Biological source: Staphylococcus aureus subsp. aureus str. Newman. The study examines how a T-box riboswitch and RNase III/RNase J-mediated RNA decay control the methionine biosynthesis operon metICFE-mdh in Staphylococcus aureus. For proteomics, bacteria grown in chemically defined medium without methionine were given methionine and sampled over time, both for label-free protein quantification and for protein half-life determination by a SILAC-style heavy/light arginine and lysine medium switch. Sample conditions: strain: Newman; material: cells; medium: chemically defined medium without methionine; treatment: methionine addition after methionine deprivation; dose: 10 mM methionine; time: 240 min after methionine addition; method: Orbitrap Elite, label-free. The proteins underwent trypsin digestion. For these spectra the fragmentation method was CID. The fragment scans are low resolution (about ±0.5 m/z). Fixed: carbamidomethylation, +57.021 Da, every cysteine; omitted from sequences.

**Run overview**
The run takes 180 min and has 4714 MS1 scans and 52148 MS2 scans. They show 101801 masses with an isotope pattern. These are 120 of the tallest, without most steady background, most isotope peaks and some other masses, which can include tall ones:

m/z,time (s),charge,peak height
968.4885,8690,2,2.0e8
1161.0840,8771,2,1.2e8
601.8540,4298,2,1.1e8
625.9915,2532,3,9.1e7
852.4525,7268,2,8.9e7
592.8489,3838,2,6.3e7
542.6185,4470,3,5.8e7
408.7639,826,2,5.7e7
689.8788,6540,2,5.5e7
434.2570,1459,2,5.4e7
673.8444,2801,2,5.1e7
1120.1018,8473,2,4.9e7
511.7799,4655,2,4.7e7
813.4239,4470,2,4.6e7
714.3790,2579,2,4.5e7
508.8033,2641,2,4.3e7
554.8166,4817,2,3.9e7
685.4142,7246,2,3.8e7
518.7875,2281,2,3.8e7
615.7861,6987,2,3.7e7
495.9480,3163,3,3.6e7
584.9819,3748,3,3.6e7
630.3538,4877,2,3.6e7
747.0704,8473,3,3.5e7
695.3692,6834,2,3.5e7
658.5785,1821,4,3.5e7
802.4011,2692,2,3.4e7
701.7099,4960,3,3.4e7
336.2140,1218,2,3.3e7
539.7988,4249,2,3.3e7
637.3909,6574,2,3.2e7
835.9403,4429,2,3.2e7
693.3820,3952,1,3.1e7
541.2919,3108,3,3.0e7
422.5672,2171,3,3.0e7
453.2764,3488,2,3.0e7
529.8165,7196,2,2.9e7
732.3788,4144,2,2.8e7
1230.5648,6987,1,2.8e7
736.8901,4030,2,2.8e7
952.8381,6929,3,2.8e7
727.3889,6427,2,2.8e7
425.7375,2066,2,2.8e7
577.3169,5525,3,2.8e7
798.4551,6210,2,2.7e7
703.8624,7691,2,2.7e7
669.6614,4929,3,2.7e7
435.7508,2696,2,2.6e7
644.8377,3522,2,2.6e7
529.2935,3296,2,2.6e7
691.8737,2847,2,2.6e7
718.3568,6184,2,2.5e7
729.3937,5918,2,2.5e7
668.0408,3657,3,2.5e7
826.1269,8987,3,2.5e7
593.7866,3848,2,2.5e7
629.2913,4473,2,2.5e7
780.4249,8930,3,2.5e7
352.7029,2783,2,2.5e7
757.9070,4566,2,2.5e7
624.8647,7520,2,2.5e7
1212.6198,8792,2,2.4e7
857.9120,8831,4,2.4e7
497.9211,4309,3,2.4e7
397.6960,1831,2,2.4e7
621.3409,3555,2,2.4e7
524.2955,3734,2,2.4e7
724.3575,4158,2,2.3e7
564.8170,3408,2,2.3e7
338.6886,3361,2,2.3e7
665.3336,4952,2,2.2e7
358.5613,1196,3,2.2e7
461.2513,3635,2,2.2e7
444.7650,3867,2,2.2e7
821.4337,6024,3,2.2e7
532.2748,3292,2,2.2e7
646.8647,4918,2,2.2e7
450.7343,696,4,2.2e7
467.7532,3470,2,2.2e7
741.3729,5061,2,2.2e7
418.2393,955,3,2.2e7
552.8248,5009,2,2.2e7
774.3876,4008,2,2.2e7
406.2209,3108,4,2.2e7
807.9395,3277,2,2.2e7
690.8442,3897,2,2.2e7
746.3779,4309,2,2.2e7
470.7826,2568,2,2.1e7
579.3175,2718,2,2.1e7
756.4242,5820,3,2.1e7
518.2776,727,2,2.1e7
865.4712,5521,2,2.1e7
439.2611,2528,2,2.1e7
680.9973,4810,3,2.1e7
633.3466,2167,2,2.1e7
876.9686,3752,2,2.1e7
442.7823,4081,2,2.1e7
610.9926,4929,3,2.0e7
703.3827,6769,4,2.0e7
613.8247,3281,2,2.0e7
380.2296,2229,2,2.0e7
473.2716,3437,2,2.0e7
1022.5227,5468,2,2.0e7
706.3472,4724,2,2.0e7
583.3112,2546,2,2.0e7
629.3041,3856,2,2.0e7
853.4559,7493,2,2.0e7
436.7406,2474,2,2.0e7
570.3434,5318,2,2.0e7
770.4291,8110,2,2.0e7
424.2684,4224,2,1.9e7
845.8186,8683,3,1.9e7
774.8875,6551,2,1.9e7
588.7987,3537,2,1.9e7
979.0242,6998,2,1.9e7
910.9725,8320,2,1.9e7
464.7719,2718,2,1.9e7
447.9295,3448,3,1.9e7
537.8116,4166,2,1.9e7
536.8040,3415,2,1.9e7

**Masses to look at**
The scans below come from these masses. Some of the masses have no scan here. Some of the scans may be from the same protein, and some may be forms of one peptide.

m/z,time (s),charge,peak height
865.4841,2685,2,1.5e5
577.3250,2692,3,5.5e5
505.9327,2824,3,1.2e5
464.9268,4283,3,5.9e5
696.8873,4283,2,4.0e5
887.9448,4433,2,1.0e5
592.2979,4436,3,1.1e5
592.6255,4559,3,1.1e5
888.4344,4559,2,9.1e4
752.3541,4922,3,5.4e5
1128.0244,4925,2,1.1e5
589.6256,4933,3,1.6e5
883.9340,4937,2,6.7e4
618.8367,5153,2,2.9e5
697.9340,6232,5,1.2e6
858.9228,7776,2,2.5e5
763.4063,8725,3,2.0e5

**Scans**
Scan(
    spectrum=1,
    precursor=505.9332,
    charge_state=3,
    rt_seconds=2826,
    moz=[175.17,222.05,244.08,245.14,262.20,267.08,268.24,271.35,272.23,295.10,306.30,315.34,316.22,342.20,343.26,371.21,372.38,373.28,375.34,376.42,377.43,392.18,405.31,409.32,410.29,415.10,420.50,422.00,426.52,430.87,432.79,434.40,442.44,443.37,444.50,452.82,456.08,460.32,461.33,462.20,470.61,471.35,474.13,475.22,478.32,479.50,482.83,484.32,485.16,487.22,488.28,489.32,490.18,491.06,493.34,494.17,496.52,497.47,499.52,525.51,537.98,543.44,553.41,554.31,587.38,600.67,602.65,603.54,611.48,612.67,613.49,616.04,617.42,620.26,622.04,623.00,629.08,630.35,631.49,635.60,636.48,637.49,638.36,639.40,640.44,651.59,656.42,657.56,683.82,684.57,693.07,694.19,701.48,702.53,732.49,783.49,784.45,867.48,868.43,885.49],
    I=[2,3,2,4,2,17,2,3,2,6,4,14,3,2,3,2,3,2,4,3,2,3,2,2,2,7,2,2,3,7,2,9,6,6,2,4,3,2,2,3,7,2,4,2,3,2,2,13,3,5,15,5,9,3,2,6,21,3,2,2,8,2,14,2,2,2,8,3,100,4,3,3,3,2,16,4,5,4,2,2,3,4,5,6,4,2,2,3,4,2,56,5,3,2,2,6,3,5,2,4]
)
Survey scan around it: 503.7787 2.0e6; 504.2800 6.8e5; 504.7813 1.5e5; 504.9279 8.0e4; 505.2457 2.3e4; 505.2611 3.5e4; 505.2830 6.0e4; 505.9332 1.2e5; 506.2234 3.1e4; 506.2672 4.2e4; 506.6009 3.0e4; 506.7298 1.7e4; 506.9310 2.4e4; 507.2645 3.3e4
Match: MYFVDKDKLTQK, probability 99%
Fragment ions:
y10++	611.48
y11++	693.07
a2	267.08
y8++	488.28
y9++	537.98
y10-H2O++ or y10-NH3++	602.65
b2	295.10
y5	617.42
b5	656.42

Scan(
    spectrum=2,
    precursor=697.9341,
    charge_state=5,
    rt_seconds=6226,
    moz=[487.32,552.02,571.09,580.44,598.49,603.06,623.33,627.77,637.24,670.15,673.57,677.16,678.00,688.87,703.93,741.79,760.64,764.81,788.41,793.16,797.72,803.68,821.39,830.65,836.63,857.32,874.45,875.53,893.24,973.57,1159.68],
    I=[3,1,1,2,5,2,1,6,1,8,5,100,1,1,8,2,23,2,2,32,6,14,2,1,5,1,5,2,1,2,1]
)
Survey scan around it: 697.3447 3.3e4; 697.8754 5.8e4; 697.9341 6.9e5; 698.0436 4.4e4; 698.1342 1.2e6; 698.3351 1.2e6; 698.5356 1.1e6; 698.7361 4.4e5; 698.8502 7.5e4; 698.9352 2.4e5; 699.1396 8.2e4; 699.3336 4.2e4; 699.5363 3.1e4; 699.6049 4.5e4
Match: unidentified

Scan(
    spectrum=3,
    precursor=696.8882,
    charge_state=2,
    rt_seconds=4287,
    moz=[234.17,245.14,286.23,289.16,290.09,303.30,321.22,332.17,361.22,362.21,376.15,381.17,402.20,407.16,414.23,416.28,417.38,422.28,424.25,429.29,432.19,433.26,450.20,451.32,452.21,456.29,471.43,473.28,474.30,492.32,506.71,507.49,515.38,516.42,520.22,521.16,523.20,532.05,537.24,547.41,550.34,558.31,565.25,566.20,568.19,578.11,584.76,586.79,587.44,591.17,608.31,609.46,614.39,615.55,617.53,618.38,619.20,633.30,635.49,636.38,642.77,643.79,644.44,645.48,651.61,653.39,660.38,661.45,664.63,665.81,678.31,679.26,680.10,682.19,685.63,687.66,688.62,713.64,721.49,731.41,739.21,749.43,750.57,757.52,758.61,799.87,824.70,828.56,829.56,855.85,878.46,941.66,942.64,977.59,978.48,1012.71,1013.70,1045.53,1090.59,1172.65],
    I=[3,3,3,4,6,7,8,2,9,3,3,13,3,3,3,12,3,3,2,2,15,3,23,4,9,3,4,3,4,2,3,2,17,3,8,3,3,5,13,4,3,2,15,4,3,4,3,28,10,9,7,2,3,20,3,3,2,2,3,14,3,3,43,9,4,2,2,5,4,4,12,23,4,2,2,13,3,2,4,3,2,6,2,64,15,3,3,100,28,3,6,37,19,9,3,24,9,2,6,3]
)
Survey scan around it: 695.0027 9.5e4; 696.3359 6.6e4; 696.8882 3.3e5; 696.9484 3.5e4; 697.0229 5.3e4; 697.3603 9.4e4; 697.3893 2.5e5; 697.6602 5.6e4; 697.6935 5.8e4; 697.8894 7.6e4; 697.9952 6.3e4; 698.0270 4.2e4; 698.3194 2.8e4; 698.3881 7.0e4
Match: YGCALAIEVLKR, probability 99%
Fragment ions:
y7	828.56
y6	757.52
y5	644.44
y8	941.66
y7 iso1	829.56
y10++	586.79
y9	1012.71
y11++	615.55
y8 iso1	942.64
y4	515.38
y6 iso1	758.61
b5	565.25
b6	636.38
b3	381.17
a5	537.24
y3	416.28
b4	452.21
y9 iso1	1013.70
y5 iso1	645.48
b9	977.59
y2	303.30
b7	749.43
b10	1090.59
b8	878.46
b5 iso1	566.20
y10	1172.65
b6-H2O	618.38
b9 iso1	978.48
b7-H2O	731.41
y3 iso1	417.38
y4 iso1	516.42
y2-NH3	286.23
b7 iso1	750.57
a4	424.25

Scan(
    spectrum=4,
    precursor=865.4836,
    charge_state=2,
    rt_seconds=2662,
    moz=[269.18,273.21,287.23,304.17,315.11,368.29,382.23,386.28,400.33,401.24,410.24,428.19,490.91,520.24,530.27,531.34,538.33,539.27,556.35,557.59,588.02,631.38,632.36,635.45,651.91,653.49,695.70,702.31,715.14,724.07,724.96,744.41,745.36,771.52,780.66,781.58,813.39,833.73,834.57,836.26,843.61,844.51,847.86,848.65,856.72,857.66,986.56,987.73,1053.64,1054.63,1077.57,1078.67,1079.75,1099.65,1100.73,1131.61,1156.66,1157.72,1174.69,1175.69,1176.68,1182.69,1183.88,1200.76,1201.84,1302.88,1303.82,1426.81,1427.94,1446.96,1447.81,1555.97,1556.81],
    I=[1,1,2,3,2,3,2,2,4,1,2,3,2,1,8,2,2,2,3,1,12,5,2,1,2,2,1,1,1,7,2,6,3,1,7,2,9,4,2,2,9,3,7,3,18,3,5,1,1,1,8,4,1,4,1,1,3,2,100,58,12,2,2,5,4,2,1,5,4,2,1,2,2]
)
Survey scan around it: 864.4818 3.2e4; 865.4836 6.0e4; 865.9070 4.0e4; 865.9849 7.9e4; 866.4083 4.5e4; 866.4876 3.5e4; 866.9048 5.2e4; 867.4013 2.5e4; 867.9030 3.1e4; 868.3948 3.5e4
Match: GIIGSKPPHVLTPEER, probability 99%
Fragment ions:
y10	1174.69
y10 iso1	1175.69
p-H2O++	856.72
y10++	588.02
y7	843.61
y9	1077.57
y4	530.27
y13++	724.07
y14++	780.66
y6	744.41
b14	1426.81
b12	1200.76
y5	631.38
b10	986.56
b12 iso1	1201.84
b11	1099.65
y9 iso1	1078.67
a5	400.33
b14 iso1	1427.94
y10-H2O	1156.66
y6 iso1	745.36
b6	556.35
y2	304.17
y7 iso1	844.51
b5	428.19
b7	653.49
b6-H2O	538.33
b15	1555.97
y11++	651.91
y4 iso1	531.34
y10-H2O iso1	1157.72
b15 iso1	1556.81
y5 iso1	632.36
b11 iso1	1100.73
b10 iso1	987.73

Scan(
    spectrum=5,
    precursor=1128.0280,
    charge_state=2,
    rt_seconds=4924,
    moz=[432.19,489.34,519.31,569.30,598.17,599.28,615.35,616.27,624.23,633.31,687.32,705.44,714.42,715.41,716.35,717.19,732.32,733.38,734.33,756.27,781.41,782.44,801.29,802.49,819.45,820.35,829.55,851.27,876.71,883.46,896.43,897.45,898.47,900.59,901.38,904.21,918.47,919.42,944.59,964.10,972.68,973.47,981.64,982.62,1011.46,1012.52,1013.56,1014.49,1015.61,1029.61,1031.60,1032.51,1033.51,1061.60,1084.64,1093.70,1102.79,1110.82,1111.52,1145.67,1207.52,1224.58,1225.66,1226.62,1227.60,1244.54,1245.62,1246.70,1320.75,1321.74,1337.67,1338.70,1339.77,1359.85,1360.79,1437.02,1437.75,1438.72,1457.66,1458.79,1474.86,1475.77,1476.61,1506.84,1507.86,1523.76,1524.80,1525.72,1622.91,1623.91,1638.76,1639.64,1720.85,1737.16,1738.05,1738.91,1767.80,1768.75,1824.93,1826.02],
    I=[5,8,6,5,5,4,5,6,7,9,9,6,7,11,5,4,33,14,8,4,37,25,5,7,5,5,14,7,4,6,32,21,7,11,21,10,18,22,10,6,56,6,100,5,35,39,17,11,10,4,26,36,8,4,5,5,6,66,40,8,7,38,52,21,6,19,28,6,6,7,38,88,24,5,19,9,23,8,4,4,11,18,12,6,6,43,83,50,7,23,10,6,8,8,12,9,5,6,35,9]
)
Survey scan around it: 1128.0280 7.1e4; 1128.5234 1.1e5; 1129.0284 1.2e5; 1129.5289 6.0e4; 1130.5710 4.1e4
Match: YMHSNVSVLNVDDYENSIR, probability 99%
Fragment ions:
y13	1523.76
y11	1337.67
y10	1224.58
y6	781.41
y8	1011.46
b6	732.32
y7	896.43
b9	1031.60
b8-NH3	901.38
y7 iso1	897.45
b11	1244.54
b8	918.47
b6 iso1	733.38
b6-NH3	715.41
b5	633.31
y4	489.34
b10	1145.67
y14	1622.91
b6-H2O	714.42
y10-NH3	1207.52
b7-NH3	802.49
b4	519.31
b5-NH3	616.27
b3	432.19
b7	819.45
b5-H2O	615.35
b7-H2O	801.29
b6-NH3 iso1	716.35
b13-NH3 iso1	1458.79
b13-NH3	1457.66

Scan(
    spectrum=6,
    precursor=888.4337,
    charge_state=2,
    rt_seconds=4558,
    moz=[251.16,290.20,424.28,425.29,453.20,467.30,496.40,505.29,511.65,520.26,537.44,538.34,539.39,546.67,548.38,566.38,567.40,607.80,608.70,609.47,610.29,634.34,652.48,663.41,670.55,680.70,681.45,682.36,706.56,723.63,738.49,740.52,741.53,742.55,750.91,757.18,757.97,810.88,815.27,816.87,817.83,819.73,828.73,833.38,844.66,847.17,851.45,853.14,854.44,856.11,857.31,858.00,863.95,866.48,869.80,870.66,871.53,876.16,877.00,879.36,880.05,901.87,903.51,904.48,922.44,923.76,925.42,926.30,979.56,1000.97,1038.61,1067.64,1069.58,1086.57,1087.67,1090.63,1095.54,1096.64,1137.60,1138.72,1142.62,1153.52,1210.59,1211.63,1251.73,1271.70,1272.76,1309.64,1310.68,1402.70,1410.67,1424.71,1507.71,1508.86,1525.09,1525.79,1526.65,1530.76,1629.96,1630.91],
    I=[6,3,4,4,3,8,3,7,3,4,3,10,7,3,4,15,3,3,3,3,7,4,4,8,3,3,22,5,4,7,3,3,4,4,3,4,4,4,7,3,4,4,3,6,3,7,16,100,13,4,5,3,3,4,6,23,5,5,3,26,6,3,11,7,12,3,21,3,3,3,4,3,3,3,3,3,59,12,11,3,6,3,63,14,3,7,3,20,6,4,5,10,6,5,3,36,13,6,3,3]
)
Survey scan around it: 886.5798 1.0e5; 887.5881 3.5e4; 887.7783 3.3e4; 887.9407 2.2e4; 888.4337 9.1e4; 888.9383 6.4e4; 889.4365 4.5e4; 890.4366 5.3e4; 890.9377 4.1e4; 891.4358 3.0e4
Match: HLTDVN(deam)GIAGYEMQVK, probability 99%
Fragment ions:
y11	1210.59
y10	1095.54
y14	1525.79
p-H2O++	879.36
b6	681.45
y8	925.42
y12	1309.64
b8	851.45
b5	566.38
y11 iso1	1211.63
y14 iso1	1526.65
y7	854.44
y10 iso1	1096.64
b9	922.44
y13	1424.71
a5	538.34
b4	467.30
b6-H2O	663.41
b12	1271.70
y4	505.29
y14-H2O	1507.71
y12 iso1	1310.68
b14	1530.76
b8-H2O	833.38
b11	1142.62
b2	251.16
b6 iso1	682.36
y14-H2O iso1	1508.86
b13	1402.70
y9	1038.61
y5	634.34
b12 iso1	1272.76
b7	738.49
y8 iso1	926.30
b5 iso1	567.40
b10	979.56

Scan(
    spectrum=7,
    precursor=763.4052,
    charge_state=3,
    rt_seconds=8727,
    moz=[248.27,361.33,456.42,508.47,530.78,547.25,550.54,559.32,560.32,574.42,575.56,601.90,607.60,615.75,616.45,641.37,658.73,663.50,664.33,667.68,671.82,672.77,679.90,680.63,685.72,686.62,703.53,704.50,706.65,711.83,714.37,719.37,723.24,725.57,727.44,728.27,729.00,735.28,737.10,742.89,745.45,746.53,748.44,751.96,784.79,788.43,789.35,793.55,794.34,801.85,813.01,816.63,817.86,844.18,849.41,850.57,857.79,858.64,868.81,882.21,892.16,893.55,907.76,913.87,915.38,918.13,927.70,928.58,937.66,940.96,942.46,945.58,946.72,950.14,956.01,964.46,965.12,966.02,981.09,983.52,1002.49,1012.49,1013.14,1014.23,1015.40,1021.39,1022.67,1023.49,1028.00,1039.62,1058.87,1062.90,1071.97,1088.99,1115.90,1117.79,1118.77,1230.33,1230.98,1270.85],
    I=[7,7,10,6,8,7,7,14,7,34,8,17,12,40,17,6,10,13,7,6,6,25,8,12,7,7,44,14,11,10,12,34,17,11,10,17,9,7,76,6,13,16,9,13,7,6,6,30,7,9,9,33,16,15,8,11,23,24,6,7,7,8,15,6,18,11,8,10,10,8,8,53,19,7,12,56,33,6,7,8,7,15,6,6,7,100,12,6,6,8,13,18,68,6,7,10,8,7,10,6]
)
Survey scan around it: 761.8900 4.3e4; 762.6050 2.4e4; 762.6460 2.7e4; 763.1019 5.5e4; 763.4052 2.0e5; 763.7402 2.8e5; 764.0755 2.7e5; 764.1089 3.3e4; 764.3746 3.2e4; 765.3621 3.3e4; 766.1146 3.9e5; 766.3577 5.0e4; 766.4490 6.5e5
Match: DPGNYKDVIDILELENVITK, probability 99%
Fragment ions:
b18++	1021.39
b13++	737.10
b19++	1071.97
b17++	964.46
y8	945.58
y6	703.53
b11++	615.75
y5	574.42
y7	816.63
b14++	793.55
b12++	672.77
y8 iso1	946.72
b16++	915.38
y6 iso1	704.50
b10++	559.32
b12-H2O++	663.50
y9	1058.87
b10	1117.79
y8-NH3	928.58
b10 iso1	1118.77
y5 iso1	575.56
y3	361.33
b5	547.25
b9	1002.49
y2	248.27

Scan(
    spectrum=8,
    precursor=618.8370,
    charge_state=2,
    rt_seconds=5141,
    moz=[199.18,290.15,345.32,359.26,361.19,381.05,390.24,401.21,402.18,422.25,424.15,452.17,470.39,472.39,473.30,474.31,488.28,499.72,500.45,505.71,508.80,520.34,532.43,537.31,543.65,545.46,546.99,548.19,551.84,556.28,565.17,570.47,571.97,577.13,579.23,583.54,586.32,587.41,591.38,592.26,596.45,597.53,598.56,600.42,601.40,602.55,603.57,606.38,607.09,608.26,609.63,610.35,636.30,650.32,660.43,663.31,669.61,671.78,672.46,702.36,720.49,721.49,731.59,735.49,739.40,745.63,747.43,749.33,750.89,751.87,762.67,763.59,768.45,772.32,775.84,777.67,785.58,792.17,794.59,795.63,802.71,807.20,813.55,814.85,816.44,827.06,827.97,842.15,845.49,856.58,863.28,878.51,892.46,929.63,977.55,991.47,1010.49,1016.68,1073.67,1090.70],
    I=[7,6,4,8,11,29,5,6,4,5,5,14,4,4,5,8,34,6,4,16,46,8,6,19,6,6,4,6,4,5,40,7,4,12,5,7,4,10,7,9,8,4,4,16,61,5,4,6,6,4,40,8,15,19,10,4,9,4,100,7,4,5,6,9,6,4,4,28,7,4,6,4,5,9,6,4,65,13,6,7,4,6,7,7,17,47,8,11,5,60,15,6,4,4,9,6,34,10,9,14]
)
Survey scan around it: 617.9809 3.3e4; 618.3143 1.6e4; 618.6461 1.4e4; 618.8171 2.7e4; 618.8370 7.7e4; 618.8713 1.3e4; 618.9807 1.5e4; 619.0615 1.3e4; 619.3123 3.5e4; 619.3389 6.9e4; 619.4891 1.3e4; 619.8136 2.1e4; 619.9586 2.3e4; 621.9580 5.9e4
Against scan 3, this peptide measures about 156.10 Da lighter. Shared peaks include that scan's b3, b4, b5, b6, b7, b8, b9 and b10. Shifted by that mass: that scan's y4 to 359.26 (y3 here), y5 to 488.28 (y4 here), y6 to 601.40 (y5 here), y7 to 672.46 (y6 here), y8 to 785.58 (y7 here).
Match: YGCALAIEVLK, probability 99%
Fragment ions:
y6	672.46
y7	785.58
y5	601.40
y8	856.58
y9++	508.80
p-H2O++	609.63
b5	565.17
y4	488.28
b3	381.05
b7	749.33
y10++ or a5	537.31
b6	636.30
b4	452.17
b10	1090.70
y9	1016.68
y10	1073.67
b9	977.55
y3	359.26
b8	878.51
a4	424.15
y5 iso1	602.55
y7-NH3	768.45
y4-H2O	470.39

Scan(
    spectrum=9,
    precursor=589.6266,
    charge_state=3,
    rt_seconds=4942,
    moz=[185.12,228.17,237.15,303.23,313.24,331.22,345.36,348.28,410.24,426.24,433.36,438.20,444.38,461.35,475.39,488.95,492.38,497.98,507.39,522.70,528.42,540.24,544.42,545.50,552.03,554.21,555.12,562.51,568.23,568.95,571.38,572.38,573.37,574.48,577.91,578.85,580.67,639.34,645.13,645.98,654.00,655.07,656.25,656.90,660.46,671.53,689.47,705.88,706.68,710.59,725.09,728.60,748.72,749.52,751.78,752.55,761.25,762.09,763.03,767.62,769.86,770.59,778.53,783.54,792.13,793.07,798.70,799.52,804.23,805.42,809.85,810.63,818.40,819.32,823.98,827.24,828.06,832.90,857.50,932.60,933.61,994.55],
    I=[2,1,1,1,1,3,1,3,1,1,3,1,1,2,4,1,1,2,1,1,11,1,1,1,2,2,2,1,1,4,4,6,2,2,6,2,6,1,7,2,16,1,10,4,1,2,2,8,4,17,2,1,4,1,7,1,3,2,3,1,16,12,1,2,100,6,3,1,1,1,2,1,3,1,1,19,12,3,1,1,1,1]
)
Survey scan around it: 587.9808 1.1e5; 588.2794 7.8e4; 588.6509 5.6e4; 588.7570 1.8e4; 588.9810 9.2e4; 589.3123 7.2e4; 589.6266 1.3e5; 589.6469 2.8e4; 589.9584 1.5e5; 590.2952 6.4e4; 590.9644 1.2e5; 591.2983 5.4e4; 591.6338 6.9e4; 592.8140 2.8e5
Match: LAYLQALTDDYHESK, probability 99%
Fragment ions:
y13++	792.13
y14++	827.24
y12++	710.59
y11++	654.00
y13+++	528.42
b5-NH3	572.38
b5-H2O	571.38
y6-NH3	761.25
b3	348.28
y8++	497.98
y9++	554.21
b2	185.12
b5-NH3 iso1	573.37
y6-NH3 iso1	762.09

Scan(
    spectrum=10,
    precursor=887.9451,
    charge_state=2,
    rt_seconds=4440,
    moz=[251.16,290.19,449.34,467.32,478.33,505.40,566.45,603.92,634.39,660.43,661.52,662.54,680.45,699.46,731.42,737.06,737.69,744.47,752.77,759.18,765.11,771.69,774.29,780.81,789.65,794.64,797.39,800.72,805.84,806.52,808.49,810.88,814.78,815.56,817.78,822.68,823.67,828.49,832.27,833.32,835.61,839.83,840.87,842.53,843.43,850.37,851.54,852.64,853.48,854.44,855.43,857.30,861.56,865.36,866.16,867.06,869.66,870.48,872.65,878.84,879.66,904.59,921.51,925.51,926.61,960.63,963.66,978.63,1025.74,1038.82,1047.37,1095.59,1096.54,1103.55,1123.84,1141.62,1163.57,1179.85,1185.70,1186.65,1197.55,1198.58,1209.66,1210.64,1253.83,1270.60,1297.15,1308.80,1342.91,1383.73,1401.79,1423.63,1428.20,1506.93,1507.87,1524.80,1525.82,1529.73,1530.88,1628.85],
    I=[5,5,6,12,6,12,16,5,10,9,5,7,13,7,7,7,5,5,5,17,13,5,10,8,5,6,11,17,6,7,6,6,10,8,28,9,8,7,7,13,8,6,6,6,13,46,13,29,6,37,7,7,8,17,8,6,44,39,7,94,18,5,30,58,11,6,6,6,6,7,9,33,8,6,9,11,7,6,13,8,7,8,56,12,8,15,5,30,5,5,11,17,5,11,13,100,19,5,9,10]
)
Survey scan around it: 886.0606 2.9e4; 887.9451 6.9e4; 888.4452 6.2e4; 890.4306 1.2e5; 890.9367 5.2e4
Compared with scan 6, the neutral mass is about 0.98 Da lighter. The peaks in common include that scan's b2, b4, b5, y4, y5, y7, y8 and y10.
Match: HLTDVNGIAGYEMQVK, probability 99%
Fragment ions:
y14	1524.80
p-H2O++	878.84
y8	925.51
y11	1209.66
b8	850.37
y7	854.44
y10	1095.59
b9	921.51
y12	1308.80
y14 iso1	1525.82
y13	1423.63
b5	566.45
b12	1270.60
b6	680.45
b8 iso1	851.54
y11 iso1	1210.64
y4	505.40
b4	467.32
b11	1141.62
y6	797.39
b13	1401.79
y8 iso1	926.61
b15	1628.85
y5	634.39
y10 iso1	1096.54
y7 iso1	855.43
b10-H2O	960.63
b10	978.63
b4-H2O	449.34
b9-NH3	904.59
b2	251.16
b14	1529.73
b13-H2O	1383.73

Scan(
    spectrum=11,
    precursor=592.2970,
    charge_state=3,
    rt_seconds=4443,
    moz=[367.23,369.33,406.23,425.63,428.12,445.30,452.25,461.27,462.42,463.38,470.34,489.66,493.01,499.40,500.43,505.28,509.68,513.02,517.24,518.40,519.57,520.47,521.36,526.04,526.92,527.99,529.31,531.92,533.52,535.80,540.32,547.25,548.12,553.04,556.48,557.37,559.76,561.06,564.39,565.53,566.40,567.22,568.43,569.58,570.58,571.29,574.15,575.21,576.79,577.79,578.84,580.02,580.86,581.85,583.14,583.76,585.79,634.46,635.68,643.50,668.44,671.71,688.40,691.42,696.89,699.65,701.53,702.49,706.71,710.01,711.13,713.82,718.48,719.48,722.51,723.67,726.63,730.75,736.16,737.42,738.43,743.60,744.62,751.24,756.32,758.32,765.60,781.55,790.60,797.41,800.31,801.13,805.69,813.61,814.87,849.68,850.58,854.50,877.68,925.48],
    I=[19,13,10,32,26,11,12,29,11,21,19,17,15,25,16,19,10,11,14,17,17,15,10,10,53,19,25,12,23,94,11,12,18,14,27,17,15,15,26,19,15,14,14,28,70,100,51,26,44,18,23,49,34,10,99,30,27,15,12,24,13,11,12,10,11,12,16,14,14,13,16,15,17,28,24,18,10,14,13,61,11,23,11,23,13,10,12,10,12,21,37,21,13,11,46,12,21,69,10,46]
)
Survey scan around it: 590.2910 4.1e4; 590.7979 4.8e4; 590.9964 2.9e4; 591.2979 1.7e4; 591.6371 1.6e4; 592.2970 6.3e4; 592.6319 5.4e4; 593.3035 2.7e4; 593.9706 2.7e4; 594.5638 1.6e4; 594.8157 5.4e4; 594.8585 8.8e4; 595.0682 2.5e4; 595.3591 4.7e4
Same neutral mass as scan 10, in a different charge state and at about the same time. Shared peaks include scan 10's b8, y4, y5, y6, y7 and y8.
Match: HLTDVNGIAGYEMQVK, probability 99%
Fragment ions:
b11++	571.29
y7	854.50
b7	737.42
b15++	814.87
y8	925.48
b8++	425.63
b8	850.58
y8++	463.38
y6	797.41
y4	505.28
b13++	701.53
y5	634.46
b14++	765.60
b7 iso1	738.43

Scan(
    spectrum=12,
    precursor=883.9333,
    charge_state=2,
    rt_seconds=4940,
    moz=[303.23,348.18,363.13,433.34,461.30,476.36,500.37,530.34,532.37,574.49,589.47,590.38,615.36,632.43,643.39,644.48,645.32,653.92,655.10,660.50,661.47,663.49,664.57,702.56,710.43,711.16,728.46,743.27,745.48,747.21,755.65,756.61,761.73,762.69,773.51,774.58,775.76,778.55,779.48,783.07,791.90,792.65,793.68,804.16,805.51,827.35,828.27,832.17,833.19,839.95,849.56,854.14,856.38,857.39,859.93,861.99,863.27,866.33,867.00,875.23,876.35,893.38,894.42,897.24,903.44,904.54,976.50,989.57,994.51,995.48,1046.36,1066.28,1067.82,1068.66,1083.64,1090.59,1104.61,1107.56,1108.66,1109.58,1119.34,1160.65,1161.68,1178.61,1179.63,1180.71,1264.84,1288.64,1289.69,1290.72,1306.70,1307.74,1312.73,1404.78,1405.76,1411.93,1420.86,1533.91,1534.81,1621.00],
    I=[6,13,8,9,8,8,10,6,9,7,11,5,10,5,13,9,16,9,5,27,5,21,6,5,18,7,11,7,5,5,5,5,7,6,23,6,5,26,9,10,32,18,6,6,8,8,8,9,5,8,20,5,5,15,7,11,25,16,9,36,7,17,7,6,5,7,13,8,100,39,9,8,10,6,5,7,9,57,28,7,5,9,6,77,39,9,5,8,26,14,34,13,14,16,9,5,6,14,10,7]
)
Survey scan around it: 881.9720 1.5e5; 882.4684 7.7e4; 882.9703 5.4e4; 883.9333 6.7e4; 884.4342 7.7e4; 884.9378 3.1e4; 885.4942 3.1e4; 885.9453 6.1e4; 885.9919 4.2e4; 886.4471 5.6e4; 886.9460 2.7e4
Same neutral mass as scan 9, in a different charge state and at about the same time. Recurring here: that scan's b3, y11++, y12++ and y13++.
Match: LAYLQALTDDYHESK, probability 99%
Fragment ions:
y8	994.51
y10	1178.61
y9	1107.56
y8 iso1	995.48
y10 iso1	1179.63
p-H2O++	875.23
y11	1306.70
y13++	791.90
y9 iso1	1108.66
b6	660.50
y6	778.55
y11-NH3	1289.69
b7	773.51
y5	663.49
y12++	710.43
y7	893.38
b12	1404.78
b13	1533.91
y11-NH3 iso1	1290.72
y11 iso1	1307.74
b6-NH3	643.39
b3	348.18
y8-H2O	976.50
b5	589.47
y4	500.37
b13 iso1	1534.81
y13-H2O++	783.07
y11++	653.92
a4	433.34
y6 iso1	779.48
y10-H2O	1160.65
b10	1104.61
b12 iso1	1405.76
b4	461.30
y11-H2O	1288.64
b9	989.57
y7 iso1	894.42
b14	1621.00
y9-NH3	1090.59
b7 iso1	774.58
y5 iso1	664.57
a6	632.43
b6 iso1	661.47
b7-NH3	756.61
b7-H2O	755.65
b5 iso1	590.38

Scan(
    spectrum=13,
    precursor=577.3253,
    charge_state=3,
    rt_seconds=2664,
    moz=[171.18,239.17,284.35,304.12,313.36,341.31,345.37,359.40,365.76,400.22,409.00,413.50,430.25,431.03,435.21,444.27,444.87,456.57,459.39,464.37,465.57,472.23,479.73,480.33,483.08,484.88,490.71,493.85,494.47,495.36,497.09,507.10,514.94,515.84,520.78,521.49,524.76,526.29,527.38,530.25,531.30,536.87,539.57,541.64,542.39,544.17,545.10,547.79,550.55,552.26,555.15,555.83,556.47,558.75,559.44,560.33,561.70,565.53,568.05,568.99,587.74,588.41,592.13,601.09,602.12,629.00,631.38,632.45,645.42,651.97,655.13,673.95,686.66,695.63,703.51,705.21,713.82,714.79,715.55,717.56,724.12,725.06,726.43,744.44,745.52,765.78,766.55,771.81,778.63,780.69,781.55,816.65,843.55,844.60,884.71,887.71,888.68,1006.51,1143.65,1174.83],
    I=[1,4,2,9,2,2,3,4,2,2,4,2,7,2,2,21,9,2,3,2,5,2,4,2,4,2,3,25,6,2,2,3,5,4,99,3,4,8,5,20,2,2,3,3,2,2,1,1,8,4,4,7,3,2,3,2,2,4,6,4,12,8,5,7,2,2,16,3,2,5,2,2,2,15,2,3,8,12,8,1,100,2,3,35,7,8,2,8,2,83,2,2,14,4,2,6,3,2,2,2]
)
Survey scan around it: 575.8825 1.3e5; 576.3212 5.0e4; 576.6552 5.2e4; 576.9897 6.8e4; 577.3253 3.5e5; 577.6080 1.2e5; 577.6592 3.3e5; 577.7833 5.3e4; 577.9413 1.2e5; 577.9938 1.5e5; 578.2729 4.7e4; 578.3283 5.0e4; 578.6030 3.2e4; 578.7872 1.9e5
Same neutral mass as scan 4, at another charge and at about the same time. The peaks in common include scan 4's y4, y5, y6, y7, y10++, y11++, y13++ and y14++.
Match: GIIGSKPPHVLTPEER, probability 99%
Fragment ions:
y13++	724.12
y14+++	520.78
y14++	780.69
y6	744.44
b10++	493.85
b9++	444.27
y4	530.25
y5	631.38
y12++	695.63
y7	843.55
y10++	587.74
y2	304.12
b11++	550.55
b14++	713.82
b12++	601.09
y6 iso1	745.52
y11++	651.97
y7 iso1	844.60
b6	556.47
y5 iso1	632.45
y6-H2O	726.43
b15++	778.63
y4 iso1	531.30
b3	284.35

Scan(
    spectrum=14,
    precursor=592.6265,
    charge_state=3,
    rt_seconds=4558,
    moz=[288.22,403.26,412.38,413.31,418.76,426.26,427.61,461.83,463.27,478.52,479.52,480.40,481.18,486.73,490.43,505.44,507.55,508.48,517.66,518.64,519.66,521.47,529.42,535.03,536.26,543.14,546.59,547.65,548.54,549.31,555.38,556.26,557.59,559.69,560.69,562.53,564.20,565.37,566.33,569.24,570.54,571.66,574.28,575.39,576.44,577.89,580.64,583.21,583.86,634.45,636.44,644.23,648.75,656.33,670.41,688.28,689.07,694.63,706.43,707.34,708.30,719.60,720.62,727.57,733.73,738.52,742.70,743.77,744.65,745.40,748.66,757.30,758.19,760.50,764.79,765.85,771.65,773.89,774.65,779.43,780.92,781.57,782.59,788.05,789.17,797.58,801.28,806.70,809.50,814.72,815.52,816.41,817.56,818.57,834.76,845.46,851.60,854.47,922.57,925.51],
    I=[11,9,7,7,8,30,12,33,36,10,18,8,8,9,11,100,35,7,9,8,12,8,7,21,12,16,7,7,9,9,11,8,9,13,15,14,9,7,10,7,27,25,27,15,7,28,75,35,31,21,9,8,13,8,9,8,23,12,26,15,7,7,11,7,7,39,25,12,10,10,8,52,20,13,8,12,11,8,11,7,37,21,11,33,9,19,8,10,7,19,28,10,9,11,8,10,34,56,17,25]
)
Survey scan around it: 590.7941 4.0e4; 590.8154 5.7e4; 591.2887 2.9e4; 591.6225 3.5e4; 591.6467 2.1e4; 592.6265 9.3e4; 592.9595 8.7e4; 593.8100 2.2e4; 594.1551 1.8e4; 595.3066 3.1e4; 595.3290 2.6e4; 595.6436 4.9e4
The same neutral mass as scan 6, at another charge and at about the same time. Shared peaks include that scan's b5, b7, b8, b9, y4, y5, y7 and y8.
Match: HLTDVN(deam)GIAGYEMQVK, probability 95%
Fragment ions:
y4	505.44
y7	854.47
b7	738.52
y8++	463.27
b8	851.60
b9++	461.83
b8++	426.26
b15++	815.52
y8	925.51
y5	634.45
y6	797.58
b9	922.57
b10++	490.43
b5	566.33
b12++	636.44
y10++ or b5-H2O	548.54
y6-H2O	779.43

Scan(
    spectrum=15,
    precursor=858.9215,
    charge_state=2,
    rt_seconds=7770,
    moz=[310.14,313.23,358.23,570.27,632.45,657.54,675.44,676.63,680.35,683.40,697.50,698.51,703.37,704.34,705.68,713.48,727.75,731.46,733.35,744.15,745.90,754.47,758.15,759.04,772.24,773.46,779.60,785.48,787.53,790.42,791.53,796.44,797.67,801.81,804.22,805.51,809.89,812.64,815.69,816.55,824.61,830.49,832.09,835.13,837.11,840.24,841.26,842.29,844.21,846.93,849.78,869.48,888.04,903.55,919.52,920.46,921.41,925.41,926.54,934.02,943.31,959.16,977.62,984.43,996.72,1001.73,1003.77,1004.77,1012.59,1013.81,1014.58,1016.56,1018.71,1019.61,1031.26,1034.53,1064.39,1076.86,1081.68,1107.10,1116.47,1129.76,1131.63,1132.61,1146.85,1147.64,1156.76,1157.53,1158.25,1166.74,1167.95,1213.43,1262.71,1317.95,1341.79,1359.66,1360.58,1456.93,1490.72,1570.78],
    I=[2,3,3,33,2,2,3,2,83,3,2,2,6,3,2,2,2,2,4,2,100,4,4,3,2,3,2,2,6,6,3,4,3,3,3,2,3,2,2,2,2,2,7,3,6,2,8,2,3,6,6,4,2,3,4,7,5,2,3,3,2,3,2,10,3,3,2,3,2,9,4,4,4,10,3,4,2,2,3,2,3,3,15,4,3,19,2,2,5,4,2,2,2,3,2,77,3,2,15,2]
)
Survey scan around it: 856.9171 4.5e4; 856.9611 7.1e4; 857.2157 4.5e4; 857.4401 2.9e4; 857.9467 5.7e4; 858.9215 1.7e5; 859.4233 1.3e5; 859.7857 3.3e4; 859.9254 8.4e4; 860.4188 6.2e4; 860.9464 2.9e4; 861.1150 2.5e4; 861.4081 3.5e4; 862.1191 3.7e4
Match: IIMPMFDDALPYYK, probability 99%
Fragment ions:
y12++	745.90
y11++	680.35
y11	1359.66
y4	570.27
b10	1147.64
y9	1131.63
y12	1490.72
y8	984.43
b9	1034.53
b9-H2O	1016.56
y6	754.47
b6	733.35
y9 iso1	1132.61
y7	869.48
y11 iso1	1360.58
b3	358.23
y5	683.40
y10	1262.71
b7-H2O	830.49
y2	310.14
b13	1570.78

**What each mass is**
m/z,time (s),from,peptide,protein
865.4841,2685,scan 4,GIIGSKPPHVLTPEER,Glutamyl-aminopeptidase (A0A0H3KEZ7)
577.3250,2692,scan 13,GIIGSKPPHVLTPEER,Glutamyl-aminopeptidase (A0A0H3KEZ7)
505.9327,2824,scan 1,MYFVDKDKLTQK,Uncharacterized protein (A0A0H3K6Z1)
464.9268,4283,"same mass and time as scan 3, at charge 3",YGCALAIEVLKR,Glutamyl-aminopeptidase (A0A0H3KEZ7)
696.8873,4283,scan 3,YGCALAIEVLKR,Glutamyl-aminopeptidase (A0A0H3KEZ7)
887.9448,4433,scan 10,HLTDVNGIAGYEMQVK,Glutamyl-aminopeptidase (A0A0H3KEZ7)
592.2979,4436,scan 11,HLTDVNGIAGYEMQVK,Glutamyl-aminopeptidase (A0A0H3KEZ7)
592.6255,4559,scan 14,HLTDVN(deam)GIAGYEMQVK,Glutamyl-aminopeptidase (A0A0H3KEZ7)
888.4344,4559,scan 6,HLTDVN(deam)GIAGYEMQVK,Glutamyl-aminopeptidase (A0A0H3KEZ7)
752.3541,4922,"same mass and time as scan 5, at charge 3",YMHSNVSVLNVDDYENSIR,Glutamyl-aminopeptidase (A0A0H3KEZ7)
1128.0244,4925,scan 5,YMHSNVSVLNVDDYENSIR,Glutamyl-aminopeptidase (A0A0H3KEZ7)
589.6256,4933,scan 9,LAYLQALTDDYHESK,Uncharacterized protein (A0A0H3K6Z1)
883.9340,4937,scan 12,LAYLQALTDDYHESK,Uncharacterized protein (A0A0H3K6Z1)
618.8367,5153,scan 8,YGCALAIEVLK,Glutamyl-aminopeptidase (A0A0H3KEZ7)
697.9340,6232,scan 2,not assigned,-
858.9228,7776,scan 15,IIMPMFDDALPYYK,Uncharacterized protein (A0A0H3K6Z1)
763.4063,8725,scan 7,DPGNYKDVIDILELENVITK,Uncharacterized protein (A0A0H3K6Z1)

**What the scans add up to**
- Scans 1, 7, 9, 12 and 15: 4 peptides of Uncharacterized protein (NWMN_0799, A0A0H3K6Z1). These scans cover residues 1-27, 59-78 and 105-118 of its 144 residues.
- Scans 3, 4, 5, 6, 8, 10, 11, 13 and 14: 5 peptides of Glutamyl-aminopeptidase (NWMN_2354, A0A0H3KEZ7). These scans cover residues 10-25, 112-127, 183-194 and 321-339 of its 358 residues.